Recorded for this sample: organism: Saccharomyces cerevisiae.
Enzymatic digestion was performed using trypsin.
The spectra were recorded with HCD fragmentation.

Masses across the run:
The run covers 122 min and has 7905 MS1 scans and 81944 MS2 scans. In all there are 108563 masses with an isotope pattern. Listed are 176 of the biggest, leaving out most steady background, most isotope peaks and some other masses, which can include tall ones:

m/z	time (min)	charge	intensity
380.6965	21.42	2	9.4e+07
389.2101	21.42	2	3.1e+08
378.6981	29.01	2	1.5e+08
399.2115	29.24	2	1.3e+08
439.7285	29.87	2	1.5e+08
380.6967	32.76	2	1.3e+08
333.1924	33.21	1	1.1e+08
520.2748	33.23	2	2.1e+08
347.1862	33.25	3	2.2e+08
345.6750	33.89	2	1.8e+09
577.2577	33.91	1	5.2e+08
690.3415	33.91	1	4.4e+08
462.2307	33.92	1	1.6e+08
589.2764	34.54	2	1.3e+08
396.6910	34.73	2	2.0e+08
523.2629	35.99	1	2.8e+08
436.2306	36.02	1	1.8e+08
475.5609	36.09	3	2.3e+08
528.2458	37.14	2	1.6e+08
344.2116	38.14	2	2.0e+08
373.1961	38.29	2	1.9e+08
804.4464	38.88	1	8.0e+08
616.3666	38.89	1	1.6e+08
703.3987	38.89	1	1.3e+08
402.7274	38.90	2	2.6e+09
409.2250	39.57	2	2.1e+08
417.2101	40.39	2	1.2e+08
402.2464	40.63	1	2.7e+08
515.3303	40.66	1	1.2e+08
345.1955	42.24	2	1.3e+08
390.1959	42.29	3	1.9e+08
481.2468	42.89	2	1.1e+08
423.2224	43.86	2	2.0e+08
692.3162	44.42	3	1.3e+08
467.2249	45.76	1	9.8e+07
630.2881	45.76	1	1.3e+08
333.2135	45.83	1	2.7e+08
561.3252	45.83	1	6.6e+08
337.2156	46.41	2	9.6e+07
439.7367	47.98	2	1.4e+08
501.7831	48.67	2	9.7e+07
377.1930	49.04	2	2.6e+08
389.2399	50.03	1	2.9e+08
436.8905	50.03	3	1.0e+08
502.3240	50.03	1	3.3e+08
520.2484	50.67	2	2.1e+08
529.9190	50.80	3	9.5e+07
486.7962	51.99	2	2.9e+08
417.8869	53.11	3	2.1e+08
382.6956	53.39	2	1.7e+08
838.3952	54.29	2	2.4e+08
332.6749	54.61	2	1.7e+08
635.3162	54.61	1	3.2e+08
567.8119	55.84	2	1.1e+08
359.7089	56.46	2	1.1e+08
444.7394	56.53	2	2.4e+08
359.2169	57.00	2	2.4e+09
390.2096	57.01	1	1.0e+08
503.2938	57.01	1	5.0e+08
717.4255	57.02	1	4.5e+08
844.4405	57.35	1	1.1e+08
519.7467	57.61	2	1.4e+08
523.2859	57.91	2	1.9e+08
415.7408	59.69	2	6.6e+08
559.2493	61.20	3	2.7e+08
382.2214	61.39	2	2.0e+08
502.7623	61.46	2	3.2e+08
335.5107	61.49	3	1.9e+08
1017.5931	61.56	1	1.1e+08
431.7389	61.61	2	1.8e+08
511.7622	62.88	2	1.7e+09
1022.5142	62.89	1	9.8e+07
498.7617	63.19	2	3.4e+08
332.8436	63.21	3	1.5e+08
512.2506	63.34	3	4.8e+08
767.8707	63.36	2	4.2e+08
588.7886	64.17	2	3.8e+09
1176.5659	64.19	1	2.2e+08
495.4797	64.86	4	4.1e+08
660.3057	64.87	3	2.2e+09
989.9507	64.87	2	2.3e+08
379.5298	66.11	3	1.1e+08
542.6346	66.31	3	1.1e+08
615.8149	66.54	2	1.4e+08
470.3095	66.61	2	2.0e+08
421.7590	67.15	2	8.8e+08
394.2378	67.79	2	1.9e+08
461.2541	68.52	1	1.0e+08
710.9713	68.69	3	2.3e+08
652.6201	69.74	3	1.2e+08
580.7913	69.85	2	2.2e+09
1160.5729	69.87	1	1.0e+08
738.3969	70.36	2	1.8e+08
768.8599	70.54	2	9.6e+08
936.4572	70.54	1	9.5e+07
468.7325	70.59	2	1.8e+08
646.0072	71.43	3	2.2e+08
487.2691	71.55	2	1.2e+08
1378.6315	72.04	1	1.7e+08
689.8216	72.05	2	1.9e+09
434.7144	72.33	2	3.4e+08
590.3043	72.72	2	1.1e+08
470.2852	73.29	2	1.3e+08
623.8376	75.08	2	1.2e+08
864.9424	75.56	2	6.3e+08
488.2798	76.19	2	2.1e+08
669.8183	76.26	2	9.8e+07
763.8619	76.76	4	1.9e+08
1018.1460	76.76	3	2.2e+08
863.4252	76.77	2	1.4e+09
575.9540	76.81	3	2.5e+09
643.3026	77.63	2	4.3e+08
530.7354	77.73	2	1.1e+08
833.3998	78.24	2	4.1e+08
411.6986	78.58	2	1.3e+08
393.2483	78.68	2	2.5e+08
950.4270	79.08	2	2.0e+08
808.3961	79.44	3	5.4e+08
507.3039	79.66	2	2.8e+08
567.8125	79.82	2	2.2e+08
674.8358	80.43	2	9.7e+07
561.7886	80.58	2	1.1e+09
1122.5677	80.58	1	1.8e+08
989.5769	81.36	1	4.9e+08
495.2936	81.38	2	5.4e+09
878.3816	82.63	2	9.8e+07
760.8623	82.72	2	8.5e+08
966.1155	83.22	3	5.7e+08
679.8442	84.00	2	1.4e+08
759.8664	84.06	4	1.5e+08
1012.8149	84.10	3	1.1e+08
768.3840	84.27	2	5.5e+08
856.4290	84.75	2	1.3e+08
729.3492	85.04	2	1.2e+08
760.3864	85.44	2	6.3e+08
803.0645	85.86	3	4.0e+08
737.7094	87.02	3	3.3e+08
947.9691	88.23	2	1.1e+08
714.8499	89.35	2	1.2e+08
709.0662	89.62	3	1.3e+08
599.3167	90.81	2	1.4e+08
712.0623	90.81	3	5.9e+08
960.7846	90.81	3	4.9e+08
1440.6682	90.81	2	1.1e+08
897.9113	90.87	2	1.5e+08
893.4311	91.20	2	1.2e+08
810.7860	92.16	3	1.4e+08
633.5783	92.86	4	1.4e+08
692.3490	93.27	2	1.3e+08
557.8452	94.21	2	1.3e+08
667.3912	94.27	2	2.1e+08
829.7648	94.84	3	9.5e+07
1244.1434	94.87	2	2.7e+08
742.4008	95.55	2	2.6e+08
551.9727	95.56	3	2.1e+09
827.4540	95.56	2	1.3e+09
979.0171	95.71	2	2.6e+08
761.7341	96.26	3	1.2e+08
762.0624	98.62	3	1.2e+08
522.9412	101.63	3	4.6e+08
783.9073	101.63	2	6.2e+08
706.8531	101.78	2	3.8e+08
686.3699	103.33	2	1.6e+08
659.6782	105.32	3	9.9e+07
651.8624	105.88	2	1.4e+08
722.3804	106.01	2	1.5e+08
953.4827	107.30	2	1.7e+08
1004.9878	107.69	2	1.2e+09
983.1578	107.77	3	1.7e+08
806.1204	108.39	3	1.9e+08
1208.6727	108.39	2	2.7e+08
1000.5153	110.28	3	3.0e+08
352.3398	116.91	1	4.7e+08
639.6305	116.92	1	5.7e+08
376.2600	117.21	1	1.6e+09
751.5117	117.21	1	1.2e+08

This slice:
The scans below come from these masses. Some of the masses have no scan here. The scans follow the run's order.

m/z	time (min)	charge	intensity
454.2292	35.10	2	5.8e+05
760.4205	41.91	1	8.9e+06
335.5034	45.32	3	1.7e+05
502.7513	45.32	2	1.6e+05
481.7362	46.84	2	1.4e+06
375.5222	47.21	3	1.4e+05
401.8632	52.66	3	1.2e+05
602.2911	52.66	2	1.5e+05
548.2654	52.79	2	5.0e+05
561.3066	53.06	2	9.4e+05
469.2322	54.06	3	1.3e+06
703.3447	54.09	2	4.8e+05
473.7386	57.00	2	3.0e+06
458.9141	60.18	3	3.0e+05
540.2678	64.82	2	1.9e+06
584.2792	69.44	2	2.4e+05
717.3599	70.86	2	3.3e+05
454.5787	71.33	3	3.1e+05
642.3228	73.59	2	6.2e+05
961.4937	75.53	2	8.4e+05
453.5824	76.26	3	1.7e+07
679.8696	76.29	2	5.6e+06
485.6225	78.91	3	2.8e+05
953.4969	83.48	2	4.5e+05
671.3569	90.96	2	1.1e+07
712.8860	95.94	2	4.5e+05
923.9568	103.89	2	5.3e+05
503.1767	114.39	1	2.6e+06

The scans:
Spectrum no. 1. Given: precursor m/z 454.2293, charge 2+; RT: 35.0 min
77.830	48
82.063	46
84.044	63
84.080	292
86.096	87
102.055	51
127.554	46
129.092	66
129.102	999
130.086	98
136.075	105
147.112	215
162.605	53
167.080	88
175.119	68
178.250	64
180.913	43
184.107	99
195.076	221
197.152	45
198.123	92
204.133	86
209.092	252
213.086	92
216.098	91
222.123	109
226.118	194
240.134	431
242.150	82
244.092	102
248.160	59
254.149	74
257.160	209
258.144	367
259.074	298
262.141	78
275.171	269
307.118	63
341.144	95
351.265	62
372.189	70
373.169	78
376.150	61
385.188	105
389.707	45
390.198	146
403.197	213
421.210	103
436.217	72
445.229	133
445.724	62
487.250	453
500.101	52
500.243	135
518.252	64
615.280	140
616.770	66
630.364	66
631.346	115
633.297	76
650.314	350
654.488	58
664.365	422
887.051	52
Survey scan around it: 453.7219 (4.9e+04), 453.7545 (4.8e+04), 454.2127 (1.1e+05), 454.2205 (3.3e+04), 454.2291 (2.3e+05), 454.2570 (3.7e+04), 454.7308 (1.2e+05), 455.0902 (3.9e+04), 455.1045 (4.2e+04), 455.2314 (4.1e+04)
Peptide call: EKYPDQK, 0.99
Labelled peaks: 84.044 (imm E-H2O) | 84.080 (imm K-NH3) | 102.055 (a1+) | 129.102 (y1-H2O+) | 130.086 (y1-NH3+) | 136.075 (imm Y) | 147.112 (y1+) | 240.134 (b2-H2O+) | 257.160 (y2-H2O+) | 258.144 (b2+) | 275.171 (y2+) | 341.144 (internal-PDQ) | 372.189 (y3-H2O+) | 373.169 (y3-NH3+) | 376.150 (internal-YPD) | 389.707 (y6++) | 390.198 (y3+) | 403.197 (b3-H2O+) | 421.210 (b3+) | 445.229 (precursor-H2O++) | 487.250 (y4+) | 615.280 (b5-H2O+) | 650.314 (y5+)

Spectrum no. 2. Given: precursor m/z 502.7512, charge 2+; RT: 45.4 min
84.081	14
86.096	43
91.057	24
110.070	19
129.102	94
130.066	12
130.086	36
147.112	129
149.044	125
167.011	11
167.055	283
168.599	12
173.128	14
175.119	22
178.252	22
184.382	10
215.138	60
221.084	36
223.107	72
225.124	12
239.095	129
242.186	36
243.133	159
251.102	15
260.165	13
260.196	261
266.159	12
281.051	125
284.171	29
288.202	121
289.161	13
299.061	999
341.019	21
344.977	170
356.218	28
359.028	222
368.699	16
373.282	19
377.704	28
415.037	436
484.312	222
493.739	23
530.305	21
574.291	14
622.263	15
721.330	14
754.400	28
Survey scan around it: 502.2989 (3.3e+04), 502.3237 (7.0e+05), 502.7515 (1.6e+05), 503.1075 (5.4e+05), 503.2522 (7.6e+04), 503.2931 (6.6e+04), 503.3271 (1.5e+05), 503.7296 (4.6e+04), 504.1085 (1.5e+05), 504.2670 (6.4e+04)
Peptide call: SYSHFVHK, 0.90
Labelled peaks: 84.081 (imm K-NH3) | 110.070 (imm H) | 129.102 (y1-H2O+) | 130.086 (y1-NH3+) | 147.112 (y1+) | 223.107 (a2+) | 251.102 (b2+) | 266.159 (y2-H2O+) | 284.171 (y2+) | 368.699 (y6-H2O++) | 377.704 (y6++) | 493.739 (precursor-H2O++) | 530.305 (y4+) | 622.263 (b5+) | 721.330 (b6+) | 754.400 (y6+)

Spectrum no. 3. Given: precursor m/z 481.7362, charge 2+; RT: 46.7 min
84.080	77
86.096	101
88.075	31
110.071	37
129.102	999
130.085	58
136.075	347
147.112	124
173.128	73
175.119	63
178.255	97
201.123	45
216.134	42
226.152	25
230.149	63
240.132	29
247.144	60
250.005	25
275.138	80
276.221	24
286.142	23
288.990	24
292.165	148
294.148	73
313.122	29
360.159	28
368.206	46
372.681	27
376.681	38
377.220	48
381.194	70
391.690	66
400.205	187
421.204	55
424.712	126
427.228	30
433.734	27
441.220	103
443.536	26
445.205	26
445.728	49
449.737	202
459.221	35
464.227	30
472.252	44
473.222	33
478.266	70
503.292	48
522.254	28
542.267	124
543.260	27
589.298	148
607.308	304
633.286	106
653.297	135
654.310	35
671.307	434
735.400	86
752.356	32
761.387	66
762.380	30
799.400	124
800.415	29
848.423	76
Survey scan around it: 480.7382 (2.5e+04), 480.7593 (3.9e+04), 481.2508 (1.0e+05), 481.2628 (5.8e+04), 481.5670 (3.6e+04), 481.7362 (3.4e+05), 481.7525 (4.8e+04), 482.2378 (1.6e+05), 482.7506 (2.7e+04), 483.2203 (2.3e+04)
Peptide call: YKETFM[+15.9949]K, 0.99
Labelled peaks: 84.080 (imm K-NH3) | 129.102 (y1-H2O+) | 130.085 (y1-NH3+) | 136.075 (imm Y) | 147.112 (y1+) | 230.149 (y2-CH4SO+) | 275.138 (b2-NH3+) | 292.165 (b2+) | 294.148 (y2+) | 368.206 (y6-CH4SO++) | 377.220 (y3-CH4SO+) | 391.690 (y6-NH3++) | 400.205 (y6++) | 421.204 (b3+) | 441.220 (y3+) | 449.737 (precursor-CH4SO++) | 473.222 (precursor-NH3++) | 478.266 (y4-CH4SO+) | 522.254 (b4+) | 542.267 (y4+) | 607.308 (y5-CH4SO+) | 653.297 (y5-H2O+) | 671.307 (y5+) | 735.400 (y6-CH4SO+) | 752.356 (b6-CH4SO+) | 799.400 (y6+)

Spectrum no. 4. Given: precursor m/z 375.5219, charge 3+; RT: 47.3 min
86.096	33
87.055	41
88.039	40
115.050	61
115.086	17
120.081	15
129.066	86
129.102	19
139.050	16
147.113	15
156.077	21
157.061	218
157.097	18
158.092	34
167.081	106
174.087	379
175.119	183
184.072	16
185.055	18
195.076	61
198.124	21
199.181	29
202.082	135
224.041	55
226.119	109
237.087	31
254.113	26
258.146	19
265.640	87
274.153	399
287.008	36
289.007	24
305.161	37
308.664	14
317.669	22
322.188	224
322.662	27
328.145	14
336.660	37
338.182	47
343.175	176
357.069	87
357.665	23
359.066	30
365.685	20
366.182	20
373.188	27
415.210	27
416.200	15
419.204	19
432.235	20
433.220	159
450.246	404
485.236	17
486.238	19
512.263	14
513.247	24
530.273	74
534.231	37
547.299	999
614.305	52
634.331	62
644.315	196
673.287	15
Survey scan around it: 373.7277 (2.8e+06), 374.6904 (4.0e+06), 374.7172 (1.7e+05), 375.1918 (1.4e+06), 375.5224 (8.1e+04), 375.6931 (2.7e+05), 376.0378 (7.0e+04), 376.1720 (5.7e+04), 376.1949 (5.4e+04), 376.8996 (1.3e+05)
Peptide call: QQFSSPM[+15.9949]KR, 0.90
Labelled peaks: 120.081 (imm F) | 158.092 (y1-NH3+) | 175.119 (y1+) | 265.640 (y4-NH3++) | 274.153 (y4++) | 308.664 (y5-H2O++) | 317.669 (y5++) | 373.188 (internal-PM[+15.9949]K) | 432.235 (y3-H2O+) | 433.220 (y3-NH3+) | 450.246 (y3+) | 530.273 (y4-NH3+) | 547.299 (y4+) | 634.331 (y5+)

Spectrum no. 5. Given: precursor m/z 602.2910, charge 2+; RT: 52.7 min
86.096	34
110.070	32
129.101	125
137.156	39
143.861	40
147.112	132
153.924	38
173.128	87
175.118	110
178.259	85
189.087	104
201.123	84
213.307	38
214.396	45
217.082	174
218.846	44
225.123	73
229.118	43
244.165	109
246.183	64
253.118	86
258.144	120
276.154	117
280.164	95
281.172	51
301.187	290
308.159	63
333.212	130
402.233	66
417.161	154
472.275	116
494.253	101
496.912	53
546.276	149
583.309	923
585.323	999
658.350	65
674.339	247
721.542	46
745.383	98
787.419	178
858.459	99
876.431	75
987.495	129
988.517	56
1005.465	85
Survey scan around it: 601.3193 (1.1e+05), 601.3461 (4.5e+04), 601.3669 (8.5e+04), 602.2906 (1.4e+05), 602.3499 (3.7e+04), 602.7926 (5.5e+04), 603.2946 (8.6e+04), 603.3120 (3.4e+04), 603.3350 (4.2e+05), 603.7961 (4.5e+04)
Peptide call: SEEAIQAYHR, 0.99
Labelled peaks: 86.096 (imm L/I) | 110.070 (imm H) | 175.118 (y1+) | 189.087 (a2+) | 217.082 (b2+) | 417.161 (b4+) | 494.253 (y8++) | 546.276 (y4+) | 674.339 (y5+) | 787.419 (y6+) | 858.459 (y7+) | 987.495 (y8+)

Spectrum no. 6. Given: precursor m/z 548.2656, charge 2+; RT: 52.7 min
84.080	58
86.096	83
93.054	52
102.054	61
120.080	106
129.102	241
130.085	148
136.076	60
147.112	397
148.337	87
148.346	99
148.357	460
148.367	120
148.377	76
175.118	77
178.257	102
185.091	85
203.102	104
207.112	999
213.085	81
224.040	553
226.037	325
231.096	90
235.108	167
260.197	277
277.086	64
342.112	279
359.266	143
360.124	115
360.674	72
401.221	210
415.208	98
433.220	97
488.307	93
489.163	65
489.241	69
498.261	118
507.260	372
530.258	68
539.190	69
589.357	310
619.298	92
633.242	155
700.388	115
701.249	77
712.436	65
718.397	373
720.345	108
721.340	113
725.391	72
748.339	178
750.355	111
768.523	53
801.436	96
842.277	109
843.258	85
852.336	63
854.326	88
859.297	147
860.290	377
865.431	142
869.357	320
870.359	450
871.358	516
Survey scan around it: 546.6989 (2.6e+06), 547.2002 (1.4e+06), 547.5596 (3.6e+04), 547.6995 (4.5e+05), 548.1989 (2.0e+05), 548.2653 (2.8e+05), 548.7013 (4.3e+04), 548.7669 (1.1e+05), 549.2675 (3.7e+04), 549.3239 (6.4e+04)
Peptide call: ETM[+15.9949]ETEVIK, 0.99
Labelled peaks: 84.080 (imm K-NH3) | 86.096 (imm L/I) | 102.054 (a1+) | 129.102 (y1-H2O+) | 130.085 (y1-NH3+) | 147.112 (y1+) | 203.102 (a2+) | 213.085 (b2-H2O+) | 231.096 (b2+) | 260.197 (y2+) | 359.266 (y3+) | 360.124 (b3-H2O+) | 401.221 (y7-CH4SO++) | 433.220 (y7++) | 488.307 (y4+) | 489.163 (b4-H2O+) | 589.357 (y5+) | 700.388 (y6-H2O+) | 718.397 (y6+) | 801.436 (y7-CH4SO+) | 865.431 (y7+)

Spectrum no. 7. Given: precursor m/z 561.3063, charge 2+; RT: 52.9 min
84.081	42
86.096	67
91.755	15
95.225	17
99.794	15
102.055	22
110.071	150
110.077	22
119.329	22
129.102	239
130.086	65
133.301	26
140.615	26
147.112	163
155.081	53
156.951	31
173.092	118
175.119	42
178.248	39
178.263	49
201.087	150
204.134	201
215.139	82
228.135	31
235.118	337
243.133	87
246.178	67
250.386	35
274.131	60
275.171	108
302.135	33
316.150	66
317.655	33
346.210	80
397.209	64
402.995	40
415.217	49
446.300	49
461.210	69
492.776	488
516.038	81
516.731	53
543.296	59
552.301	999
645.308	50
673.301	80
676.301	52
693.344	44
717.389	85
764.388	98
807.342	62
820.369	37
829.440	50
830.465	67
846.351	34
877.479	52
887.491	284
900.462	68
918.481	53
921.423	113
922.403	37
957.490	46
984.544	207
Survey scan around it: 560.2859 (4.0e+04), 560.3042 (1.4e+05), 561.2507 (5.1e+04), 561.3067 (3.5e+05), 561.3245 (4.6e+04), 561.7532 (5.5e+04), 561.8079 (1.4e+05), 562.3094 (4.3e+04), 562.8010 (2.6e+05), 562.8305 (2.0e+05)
Peptide call: HPGLGNSIAAGK, 0.99
Labelled peaks: 84.081 (imm K-NH3) | 86.096 (imm L/I) | 110.071 (imm H) | 129.102 (y1-H2O+) | 130.086 (y1-NH3+) | 147.112 (y1+) | 155.081 (internal-PG) | 204.134 (y2+) | 228.135 (internal-GLG) | 235.118 (b2+) | 274.131 (b3-H2O+) | 275.171 (y3+) | 346.210 (y4+) | 415.217 (b9-H2O++) | 492.776 (y11++) | 552.301 (precursor-H2O++) | 645.308 (b7-H2O+) | 717.389 (y8+) | 830.465 (y9+) | 887.491 (y10+) | 900.462 (b10-H2O+) | 918.481 (b10+) | 957.490 (b11-H2O+) | 984.544 (y11+)

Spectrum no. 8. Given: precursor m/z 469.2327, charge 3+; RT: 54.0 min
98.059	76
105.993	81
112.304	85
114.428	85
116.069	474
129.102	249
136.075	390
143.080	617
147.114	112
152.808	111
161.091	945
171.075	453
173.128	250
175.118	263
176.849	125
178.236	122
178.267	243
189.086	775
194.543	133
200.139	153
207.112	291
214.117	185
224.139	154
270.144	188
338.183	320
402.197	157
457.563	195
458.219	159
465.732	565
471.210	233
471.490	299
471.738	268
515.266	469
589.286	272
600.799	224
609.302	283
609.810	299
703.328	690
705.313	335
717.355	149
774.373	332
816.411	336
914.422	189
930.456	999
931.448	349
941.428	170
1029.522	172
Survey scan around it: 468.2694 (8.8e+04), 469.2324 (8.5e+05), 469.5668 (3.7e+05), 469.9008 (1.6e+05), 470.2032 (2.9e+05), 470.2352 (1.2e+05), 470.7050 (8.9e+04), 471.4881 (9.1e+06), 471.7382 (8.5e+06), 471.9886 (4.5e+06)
Peptide call: STSTVNLNNHYR, 0.99
Labelled peaks: 136.075 (imm Y) | 161.091 (a2+) | 171.075 (b2-H2O+) | 175.118 (y1+) | 189.086 (b2+) | 214.117 (internal-VN) | 338.183 (y2+) | 402.197 (internal-STVN) | 458.219 (b5-H2O+) | 465.732 (y7++) | 515.266 (y8++) | 589.286 (y4+) | 600.799 (y10-NH3++) | 609.302 (y10++) | 703.328 (y5+) | 816.411 (y6+) | 914.422 (b9-NH3+) | 930.456 (y7+) | 931.448 (b9+) | 1029.522 (y8+)

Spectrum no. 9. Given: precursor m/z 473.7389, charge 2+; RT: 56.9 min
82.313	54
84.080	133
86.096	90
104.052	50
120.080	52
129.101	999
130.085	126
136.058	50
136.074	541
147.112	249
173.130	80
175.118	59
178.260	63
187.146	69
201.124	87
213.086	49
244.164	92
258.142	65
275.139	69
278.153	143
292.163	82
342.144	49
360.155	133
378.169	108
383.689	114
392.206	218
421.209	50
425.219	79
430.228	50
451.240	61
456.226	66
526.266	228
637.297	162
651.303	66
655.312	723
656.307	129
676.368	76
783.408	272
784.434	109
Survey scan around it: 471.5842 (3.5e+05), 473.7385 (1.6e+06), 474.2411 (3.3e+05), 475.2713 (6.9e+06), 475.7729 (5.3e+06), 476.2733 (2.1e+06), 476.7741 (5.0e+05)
Compared with scan 3, this peptide measures about 15.99 Da lighter. Recurring here: that scan's b2+, b3+ and y1+. Moved by the same mass: scan 3's y2+ to 278.153, y3+ to 425.219, y4+ to 526.266, y5+ to 655.312, y6+ to 783.408.
Peptide call: YKETFMK, 0.99
Labelled peaks: 84.080 (imm K-NH3) | 104.052 (imm M) | 120.080 (imm F) | 129.101 (y1-H2O+) | 130.085 (y1-NH3+) | 136.074 (imm Y) | 147.112 (y1+) | 258.142 (internal-KE) | 275.139 (b2-NH3+) | 278.153 (y2+) | 292.163 (b2+) | 383.689 (y6-NH3++) | 392.206 (y6++) | 421.209 (b3+) | 425.219 (y3+) | 526.266 (y4+) | 637.297 (y5-H2O+) | 651.303 (b5-H2O+) | 655.312 (y5+) | 783.408 (y6+)

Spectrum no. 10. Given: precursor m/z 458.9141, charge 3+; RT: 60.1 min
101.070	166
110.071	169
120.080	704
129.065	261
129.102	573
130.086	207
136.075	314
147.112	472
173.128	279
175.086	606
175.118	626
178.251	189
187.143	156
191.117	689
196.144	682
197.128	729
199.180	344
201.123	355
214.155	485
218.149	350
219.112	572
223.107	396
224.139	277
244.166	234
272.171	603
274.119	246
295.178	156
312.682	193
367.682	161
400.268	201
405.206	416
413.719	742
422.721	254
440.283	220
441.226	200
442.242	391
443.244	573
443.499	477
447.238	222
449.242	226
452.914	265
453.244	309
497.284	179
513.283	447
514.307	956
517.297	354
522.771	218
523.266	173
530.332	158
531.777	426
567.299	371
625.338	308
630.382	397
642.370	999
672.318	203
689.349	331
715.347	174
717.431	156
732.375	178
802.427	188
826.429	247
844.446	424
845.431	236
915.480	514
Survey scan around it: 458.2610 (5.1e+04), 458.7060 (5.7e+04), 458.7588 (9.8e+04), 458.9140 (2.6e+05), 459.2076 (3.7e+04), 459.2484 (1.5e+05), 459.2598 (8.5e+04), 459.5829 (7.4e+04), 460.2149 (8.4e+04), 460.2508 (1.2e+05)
Peptide call: QIAFAW[+15.9949]QNKPR, 0.90
Labelled peaks: 101.070 (a1+) | 120.080 (imm F) | 175.118 (y1+) | 191.117 (internal-AF-CO) | 214.155 (a2+) | 219.112 (internal-AF) | 224.139 (b2-H2O+) | 272.171 (y2+) | 274.119 (internal-AW[+15.9949]) | 295.178 (b3-H2O+) | 400.268 (y3+) | 422.721 (y6++) | 442.242 (b4-H2O+) | 452.914 (precursor-H2O+++) | 453.244 (precursor-NH3+++) | 497.284 (y4-NH3+) | 513.283 (b5-H2O+) | 514.307 (y4+) | 523.266 (y8-NH3++) | 531.777 (y8++) | 567.299 (y9++) | 625.338 (y5-NH3+) | 642.370 (y5+) | 715.347 (b6-H2O+) | 844.446 (y6+) | 915.480 (y7+)

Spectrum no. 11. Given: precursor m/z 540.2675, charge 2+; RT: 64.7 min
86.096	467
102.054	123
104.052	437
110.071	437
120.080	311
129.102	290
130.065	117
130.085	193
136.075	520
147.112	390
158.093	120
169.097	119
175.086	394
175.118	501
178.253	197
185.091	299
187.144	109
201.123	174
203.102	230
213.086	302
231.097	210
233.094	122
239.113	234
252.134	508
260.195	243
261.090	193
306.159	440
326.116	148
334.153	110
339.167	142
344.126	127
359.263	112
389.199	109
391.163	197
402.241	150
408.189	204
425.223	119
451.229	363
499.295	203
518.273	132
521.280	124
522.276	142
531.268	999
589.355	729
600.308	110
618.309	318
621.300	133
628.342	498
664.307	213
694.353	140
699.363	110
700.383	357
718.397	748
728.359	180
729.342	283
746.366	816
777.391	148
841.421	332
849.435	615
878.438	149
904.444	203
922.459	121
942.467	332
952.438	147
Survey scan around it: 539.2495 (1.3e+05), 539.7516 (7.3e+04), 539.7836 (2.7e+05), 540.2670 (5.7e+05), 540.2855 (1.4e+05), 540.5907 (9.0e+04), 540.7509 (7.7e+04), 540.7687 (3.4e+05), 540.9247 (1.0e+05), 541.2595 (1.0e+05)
Relative to scan 6, this peptide measures about 16.00 Da lighter. Recurring here: scan 6's b2+, y1+, y2+, y3+, y5+ and y6+. Moved by the same mass, divided by the ion's charge: scan 6's y7+ to 849.435, y7++ to 425.223.
Peptide call: ETMETEVIK, 0.99
Labelled peaks: 86.096 (imm L/I) | 102.054 (a1+) | 104.052 (imm M) | 129.102 (y1-H2O+) | 130.085 (y1-NH3+) | 147.112 (y1+) | 203.102 (a2+) | 213.086 (b2-H2O+) | 231.097 (b2+) | 260.195 (y2+) | 344.126 (b3-H2O+) | 359.263 (y3+) | 425.223 (y7++) | 531.268 (precursor-H2O++) | 589.355 (y5+) | 700.383 (y6-H2O+) | 718.397 (y6+) | 849.435 (y7+)

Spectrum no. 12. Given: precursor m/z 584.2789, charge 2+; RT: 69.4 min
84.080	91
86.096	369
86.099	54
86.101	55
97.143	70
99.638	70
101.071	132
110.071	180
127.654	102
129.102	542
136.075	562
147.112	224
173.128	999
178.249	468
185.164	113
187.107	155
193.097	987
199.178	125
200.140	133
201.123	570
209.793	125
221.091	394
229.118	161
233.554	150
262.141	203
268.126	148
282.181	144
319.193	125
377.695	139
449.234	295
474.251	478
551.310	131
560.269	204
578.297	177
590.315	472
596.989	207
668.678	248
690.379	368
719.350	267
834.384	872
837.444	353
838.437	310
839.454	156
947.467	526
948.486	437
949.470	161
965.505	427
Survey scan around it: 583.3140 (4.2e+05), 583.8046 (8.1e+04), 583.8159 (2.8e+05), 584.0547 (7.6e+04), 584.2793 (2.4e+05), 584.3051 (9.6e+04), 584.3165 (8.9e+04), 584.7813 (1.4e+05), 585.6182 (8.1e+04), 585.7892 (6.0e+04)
Peptide call: GYLDEGSAIDK, 0.99
Labelled peaks: 84.080 (imm K-NH3) | 86.096 (imm L/I) | 129.102 (y1-H2O+) | 136.075 (imm Y) | 147.112 (y1+) | 193.097 (a2+) | 221.091 (b2+) | 262.141 (y2+) | 590.315 (y6+) | 719.350 (y7+) | 834.384 (y8+) | 947.467 (y9+)
Probable co-eluting peptide: TVQFLQSQSK, charge 2, m/z 583.31; its peaks: 201.123 (b2+) | 449.234 (y4+) | 690.379 (y6+) | 837.444 (y7+) | 965.505 (y8+)

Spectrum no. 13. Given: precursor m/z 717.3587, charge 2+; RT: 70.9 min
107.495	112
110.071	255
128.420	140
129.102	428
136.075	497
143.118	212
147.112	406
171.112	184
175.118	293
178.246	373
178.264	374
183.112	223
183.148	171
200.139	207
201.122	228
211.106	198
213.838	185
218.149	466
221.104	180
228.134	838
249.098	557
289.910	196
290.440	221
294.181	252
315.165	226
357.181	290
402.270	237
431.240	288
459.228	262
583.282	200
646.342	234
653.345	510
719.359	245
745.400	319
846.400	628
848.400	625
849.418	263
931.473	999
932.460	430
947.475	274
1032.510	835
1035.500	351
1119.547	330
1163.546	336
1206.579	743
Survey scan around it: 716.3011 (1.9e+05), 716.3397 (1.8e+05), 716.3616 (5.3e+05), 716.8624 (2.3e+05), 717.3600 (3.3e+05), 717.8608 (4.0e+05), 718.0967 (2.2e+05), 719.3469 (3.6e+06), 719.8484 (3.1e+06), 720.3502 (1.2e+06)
Peptide call: LNSSTGEVEDALAK, 0.99
Labelled peaks: 129.102 (y1-H2O+) | 147.112 (y1+) | 200.139 (a2+) | 201.122 (y2-NH3+) | 211.106 (b2-NH3+) | 218.149 (y2+) | 228.134 (b2+) | 315.165 (b3+) | 402.270 (y4+) | 646.342 (y6+) | 745.400 (y7+) | 931.473 (y9+) | 1032.510 (y10+) | 1119.547 (y11+) | 1206.579 (y12+)

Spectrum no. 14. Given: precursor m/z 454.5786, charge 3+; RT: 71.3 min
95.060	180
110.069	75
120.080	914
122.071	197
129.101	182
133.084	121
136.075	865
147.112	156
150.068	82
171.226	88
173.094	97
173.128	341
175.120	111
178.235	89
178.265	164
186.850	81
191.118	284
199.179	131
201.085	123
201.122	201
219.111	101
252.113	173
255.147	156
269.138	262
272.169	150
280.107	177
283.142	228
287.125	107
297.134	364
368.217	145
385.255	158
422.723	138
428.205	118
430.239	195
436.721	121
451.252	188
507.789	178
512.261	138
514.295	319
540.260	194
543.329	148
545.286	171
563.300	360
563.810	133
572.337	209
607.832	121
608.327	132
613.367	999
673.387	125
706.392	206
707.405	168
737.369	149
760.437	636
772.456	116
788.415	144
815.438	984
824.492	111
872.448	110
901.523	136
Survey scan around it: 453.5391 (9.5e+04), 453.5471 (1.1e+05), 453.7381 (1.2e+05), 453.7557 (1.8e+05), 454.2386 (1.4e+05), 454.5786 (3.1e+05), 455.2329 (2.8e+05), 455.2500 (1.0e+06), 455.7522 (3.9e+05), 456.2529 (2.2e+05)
Peptide call: FAELLDKHNFK, 0.95
Labelled peaks: 110.069 (imm H) | 120.080 (imm F) | 147.112 (y1+) | 191.118 (a2+) | 219.111 (b2+) | 451.252 (y7++) | 507.789 (y8++) | 545.286 (y4+) | 563.300 (y9-H2O++) | 607.832 (y10++) | 673.387 (y5+) | 788.415 (y6+)

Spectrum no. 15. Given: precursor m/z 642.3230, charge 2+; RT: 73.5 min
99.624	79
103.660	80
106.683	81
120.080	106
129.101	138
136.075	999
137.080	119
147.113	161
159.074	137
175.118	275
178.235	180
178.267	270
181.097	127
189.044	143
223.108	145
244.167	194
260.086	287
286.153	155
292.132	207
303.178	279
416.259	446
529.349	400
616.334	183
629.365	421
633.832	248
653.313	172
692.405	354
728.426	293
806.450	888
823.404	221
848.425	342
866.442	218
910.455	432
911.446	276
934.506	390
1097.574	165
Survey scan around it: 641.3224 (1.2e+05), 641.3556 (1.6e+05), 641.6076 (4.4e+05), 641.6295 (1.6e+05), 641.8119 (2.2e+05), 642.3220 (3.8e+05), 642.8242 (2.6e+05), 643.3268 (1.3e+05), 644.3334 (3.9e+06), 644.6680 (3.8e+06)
Peptide call: GEYQNYIIQR, 0.99
Labelled peaks: 136.075 (imm Y) | 137.080 (imm Y M+1) | 159.074 (a2+) | 175.118 (y1+) | 286.153 (y2-NH3+) | 303.178 (y2+) | 416.259 (y3+) | 529.349 (y4+) | 692.405 (y5+) | 806.450 (y6+) | 934.506 (y7+) | 1097.574 (y8+)

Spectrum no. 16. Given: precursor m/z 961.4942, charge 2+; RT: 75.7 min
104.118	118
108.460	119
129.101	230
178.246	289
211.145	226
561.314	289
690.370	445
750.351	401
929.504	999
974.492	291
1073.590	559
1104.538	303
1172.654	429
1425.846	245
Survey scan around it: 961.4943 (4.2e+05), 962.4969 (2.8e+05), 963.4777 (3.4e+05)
Peptide call: PLVGGHEGAGVVVGM[+15.9949]GENVK, 0.90
Labelled peaks: 211.145 (b2+) | 561.314 (b6+) | 690.370 (b7+) | 750.351 (y7+) | 929.504 (precursor-CH4SO++) | 974.492 (b11+) | 1073.590 (b12+) | 1172.654 (b13+)

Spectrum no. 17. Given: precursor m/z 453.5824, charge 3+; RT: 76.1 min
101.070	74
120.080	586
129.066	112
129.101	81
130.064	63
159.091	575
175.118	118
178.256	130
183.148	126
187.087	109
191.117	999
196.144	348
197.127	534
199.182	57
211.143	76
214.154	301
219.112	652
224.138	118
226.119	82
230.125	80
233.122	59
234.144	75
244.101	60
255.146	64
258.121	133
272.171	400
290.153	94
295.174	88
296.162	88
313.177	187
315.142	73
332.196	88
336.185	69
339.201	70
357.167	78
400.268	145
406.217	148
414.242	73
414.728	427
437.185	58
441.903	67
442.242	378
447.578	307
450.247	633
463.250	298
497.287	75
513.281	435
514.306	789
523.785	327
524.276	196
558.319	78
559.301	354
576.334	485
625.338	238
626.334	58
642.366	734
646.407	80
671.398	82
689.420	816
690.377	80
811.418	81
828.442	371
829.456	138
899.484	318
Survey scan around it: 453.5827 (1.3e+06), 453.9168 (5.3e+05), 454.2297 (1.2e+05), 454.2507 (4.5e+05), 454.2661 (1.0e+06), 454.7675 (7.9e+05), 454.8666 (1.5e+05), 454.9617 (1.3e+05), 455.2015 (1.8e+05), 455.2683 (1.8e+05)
Compared with scan 10, this peptide measures about 16.00 Da lighter. Shared peaks include that scan's y1+, y2+, y3+, y4+ and y5+. Moved by the same mass, divided by the ion's charge: scan 10's y6+ to 828.442, y6++ to 414.728, y7+ to 899.484, y8++ to 523.785, y9++ to 559.301.
Peptide call: QIAFAWQNKPR, 0.99
Labelled peaks: 101.070 (a1+) | 120.080 (imm F) | 159.091 (imm W) | 175.118 (y1+) | 191.117 (internal-AF-CO) | 214.154 (a2+) | 219.112 (internal-AF) | 224.138 (b2-H2O+) | 255.146 (y2-NH3+) | 272.171 (y2+) | 295.174 (b3-H2O+) | 296.162 (b3-NH3+) | 313.177 (y5-NH3++) | 332.196 (internal-IAF) | 400.268 (y3+) | 406.217 (y6-NH3++) | 414.728 (y6++) | 442.242 (b4-H2O+) | 447.578 (precursor-H2O+++) | 450.247 (y7++) | 497.287 (y4-NH3+) | 513.281 (b5-H2O+) | 514.306 (y4+) | 523.785 (y8++) | 559.301 (y9++) | 625.338 (y5-NH3+) | 642.366 (y5+) | 811.418 (y6-NH3+) | 828.442 (y6+) | 899.484 (y7+)

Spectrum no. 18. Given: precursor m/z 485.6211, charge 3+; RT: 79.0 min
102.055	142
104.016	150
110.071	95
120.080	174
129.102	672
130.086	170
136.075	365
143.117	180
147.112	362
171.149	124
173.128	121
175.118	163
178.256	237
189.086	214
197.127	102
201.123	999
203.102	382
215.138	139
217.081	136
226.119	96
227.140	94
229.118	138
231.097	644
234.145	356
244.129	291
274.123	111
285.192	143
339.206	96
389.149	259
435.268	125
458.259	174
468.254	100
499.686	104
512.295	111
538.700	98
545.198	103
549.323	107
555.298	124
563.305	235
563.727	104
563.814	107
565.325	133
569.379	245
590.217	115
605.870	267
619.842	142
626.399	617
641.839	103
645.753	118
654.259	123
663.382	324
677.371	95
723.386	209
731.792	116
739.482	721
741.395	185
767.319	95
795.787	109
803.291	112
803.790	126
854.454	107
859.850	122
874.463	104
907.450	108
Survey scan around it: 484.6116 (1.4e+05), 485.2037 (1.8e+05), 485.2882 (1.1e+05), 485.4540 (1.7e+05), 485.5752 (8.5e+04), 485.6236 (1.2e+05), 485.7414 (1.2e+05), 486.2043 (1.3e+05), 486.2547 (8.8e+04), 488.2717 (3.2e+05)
Peptide call: KDLIDSALLRPGR as its M+1 isotope, 0.80; else other, 0.20
Labelled peaks: 175.118 (y1+) | 226.119 (b2-H2O+) | 227.140 (b4-NH3++) | 244.129 (b2+) | 339.206 (b3-H2O+) | 435.268 (y8++) | 549.323 (y10++) | 605.870 (y11++) | 663.382 (y12++)

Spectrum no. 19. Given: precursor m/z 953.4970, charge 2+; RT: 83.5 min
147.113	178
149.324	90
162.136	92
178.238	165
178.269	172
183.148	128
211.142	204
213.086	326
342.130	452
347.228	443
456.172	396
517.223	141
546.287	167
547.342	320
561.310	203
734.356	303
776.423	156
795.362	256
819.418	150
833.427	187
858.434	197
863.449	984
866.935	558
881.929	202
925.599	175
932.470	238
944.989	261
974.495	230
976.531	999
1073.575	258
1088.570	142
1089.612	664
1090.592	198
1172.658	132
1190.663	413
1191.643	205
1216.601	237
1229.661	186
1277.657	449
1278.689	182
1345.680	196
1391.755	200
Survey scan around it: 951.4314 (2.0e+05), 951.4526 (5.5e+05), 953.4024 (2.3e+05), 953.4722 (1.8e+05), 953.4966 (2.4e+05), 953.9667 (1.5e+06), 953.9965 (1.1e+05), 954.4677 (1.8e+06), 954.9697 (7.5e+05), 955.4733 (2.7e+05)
Compared with scan 16, the neutral mass is about 15.99 Da lighter. Shared peaks include scan 16's b2+, b6+, b11+, b12+ and b13+. Moved by the same mass: that scan's y7+ to 734.356.
Peptide call: PLVGGHEGAGVVVGMGENVK, 0.90
Labelled peaks: 147.113 (y1+) | 183.148 (a2+) | 211.142 (b2+) | 546.287 (y5+) | 561.310 (b6+) | 734.356 (y7+) | 833.427 (y8+) | 932.470 (y9+) | 944.989 (precursor-NH3++) | 974.495 (b11+) | 1073.575 (b12+) | 1088.570 (y11+) | 1172.658 (b13+) | 1229.661 (b14+) | 1345.680 (y14+)

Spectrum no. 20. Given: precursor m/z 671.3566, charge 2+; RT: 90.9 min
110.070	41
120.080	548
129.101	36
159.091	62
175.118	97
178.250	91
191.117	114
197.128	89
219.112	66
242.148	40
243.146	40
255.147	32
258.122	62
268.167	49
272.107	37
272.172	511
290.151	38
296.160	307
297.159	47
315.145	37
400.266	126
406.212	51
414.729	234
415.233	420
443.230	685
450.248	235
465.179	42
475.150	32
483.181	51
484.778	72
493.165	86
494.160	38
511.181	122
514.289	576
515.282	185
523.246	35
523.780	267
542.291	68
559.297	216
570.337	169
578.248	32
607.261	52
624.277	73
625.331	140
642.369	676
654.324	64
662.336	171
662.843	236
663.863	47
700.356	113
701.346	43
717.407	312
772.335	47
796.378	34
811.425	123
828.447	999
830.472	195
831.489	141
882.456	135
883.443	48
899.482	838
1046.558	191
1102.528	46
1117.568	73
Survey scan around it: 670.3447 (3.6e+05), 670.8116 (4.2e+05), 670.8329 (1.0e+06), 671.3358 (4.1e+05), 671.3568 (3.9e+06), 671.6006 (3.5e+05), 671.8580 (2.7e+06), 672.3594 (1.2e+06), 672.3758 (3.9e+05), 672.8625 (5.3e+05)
Against scan 17, this peptide measures about 17.03 Da lighter. Recurring here: that scan's y3+, y5+, y6+, y6++, y7+, y7++, y8++ and y9++.
Peptide call: [-17.0265]-QIAFAWQNKPR, 0.99
Labelled peaks: 120.080 (imm F) | 159.091 (imm W) | 175.118 (y1+) | 191.117 (internal-AF-CO) | 197.128 (a2+) | 219.112 (internal-AF) | 243.146 (internal-NK) | 255.147 (y2-NH3+) | 258.122 (internal-AW) | 268.167 (a3+) | 272.172 (y2+) | 290.151 (internal-AFA) | 296.160 (b3+) | 315.145 (internal-WQ) | 400.266 (y3+) | 406.212 (y6-NH3++) | 414.729 (y6++) | 415.233 (a4+) | 443.230 (b4+) | 450.248 (y7++) | 523.780 (y8++) | 559.297 (y9++) | 642.369 (y5+) | 662.843 (precursor-NH3++) | 811.425 (y6-NH3+) | 828.447 (y6+) | 882.456 (y7-NH3+) | 899.482 (y7+) | 1046.558 (y8+)

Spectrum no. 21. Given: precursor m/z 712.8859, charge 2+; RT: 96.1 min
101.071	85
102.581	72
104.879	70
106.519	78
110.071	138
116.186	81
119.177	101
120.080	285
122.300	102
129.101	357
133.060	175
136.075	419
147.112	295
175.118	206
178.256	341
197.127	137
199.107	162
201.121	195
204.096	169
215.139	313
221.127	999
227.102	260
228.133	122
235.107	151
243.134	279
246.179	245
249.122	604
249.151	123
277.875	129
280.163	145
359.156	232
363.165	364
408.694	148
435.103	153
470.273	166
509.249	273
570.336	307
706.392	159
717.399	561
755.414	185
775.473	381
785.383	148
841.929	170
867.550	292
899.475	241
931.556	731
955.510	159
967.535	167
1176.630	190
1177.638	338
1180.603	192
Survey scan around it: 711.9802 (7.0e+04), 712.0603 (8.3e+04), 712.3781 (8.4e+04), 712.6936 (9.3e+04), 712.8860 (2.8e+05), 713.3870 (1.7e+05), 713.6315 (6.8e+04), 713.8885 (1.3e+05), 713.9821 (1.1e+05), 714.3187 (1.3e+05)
Peptide call: TFNMGVGM[+15.9949]VLIVK, 0.99
Labelled peaks: 120.080 (imm F) | 129.101 (y1-H2O+) | 147.112 (y1+) | 221.127 (a2+) | 246.179 (y2+) | 249.122 (b2+) | 363.165 (b3+) | 775.473 (y7+) | 931.556 (y9+) | 1176.630 (y11+)

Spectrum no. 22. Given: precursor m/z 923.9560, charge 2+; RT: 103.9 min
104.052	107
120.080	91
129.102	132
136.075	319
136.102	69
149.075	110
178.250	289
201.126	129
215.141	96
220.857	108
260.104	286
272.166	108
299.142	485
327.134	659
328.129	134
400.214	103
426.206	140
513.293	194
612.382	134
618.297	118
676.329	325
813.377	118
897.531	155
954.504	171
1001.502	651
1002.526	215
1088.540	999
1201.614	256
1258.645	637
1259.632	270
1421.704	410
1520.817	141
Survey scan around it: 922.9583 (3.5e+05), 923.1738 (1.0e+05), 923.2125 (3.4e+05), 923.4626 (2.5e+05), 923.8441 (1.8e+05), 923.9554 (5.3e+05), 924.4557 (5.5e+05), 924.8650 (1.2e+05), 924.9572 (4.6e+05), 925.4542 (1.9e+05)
Peptide call: YYVYGISPLDFEQPR, 0.99
Labelled peaks: 120.080 (imm F) | 136.075 (imm Y) | 299.142 (a2+) | 327.134 (b2+) | 426.206 (b3+) | 676.329 (y5+) | 1001.502 (y8+) | 1088.540 (y9+) | 1201.614 (y10+) | 1258.645 (y11+) | 1421.704 (y12+)

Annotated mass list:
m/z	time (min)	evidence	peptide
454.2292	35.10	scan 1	EKYPDQK
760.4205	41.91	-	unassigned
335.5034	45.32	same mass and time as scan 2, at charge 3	SYSHFVHK
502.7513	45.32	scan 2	SYSHFVHK
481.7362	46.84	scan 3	YKETFM[+15.9949]K
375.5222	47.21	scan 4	QQFSSPM[+15.9949]KR
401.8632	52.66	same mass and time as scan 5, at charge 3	SEEAIQAYHR
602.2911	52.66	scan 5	SEEAIQAYHR
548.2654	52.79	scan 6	ETM[+15.9949]ETEVIK
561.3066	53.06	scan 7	HPGLGNSIAAGK
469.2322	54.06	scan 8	STSTVNLNNHYR
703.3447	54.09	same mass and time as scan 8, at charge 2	STSTVNLNNHYR
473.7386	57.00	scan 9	YKETFMK
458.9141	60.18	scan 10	QIAFAW[+15.9949]QNKPR
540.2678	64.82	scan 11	ETMETEVIK
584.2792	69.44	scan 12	GYLDEGSAIDK
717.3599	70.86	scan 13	LNSSTGEVEDALAK
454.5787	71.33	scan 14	FAELLDKHNFK
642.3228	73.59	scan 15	GEYQNYIIQR
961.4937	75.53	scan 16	PLVGGHEGAGVVVGM[+15.9949]GENVK
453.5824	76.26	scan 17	QIAFAWQNKPR
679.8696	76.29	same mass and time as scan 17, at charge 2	QIAFAWQNKPR
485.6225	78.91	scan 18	KDLIDSALLRPGR as its M+1 isotope (uncertain)
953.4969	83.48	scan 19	PLVGGHEGAGVVVGMGENVK
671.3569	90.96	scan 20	[-17.0265]-QIAFAWQNKPR
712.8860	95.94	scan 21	TFNMGVGM[+15.9949]VLIVK
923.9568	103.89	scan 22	YYVYGISPLDFEQPR
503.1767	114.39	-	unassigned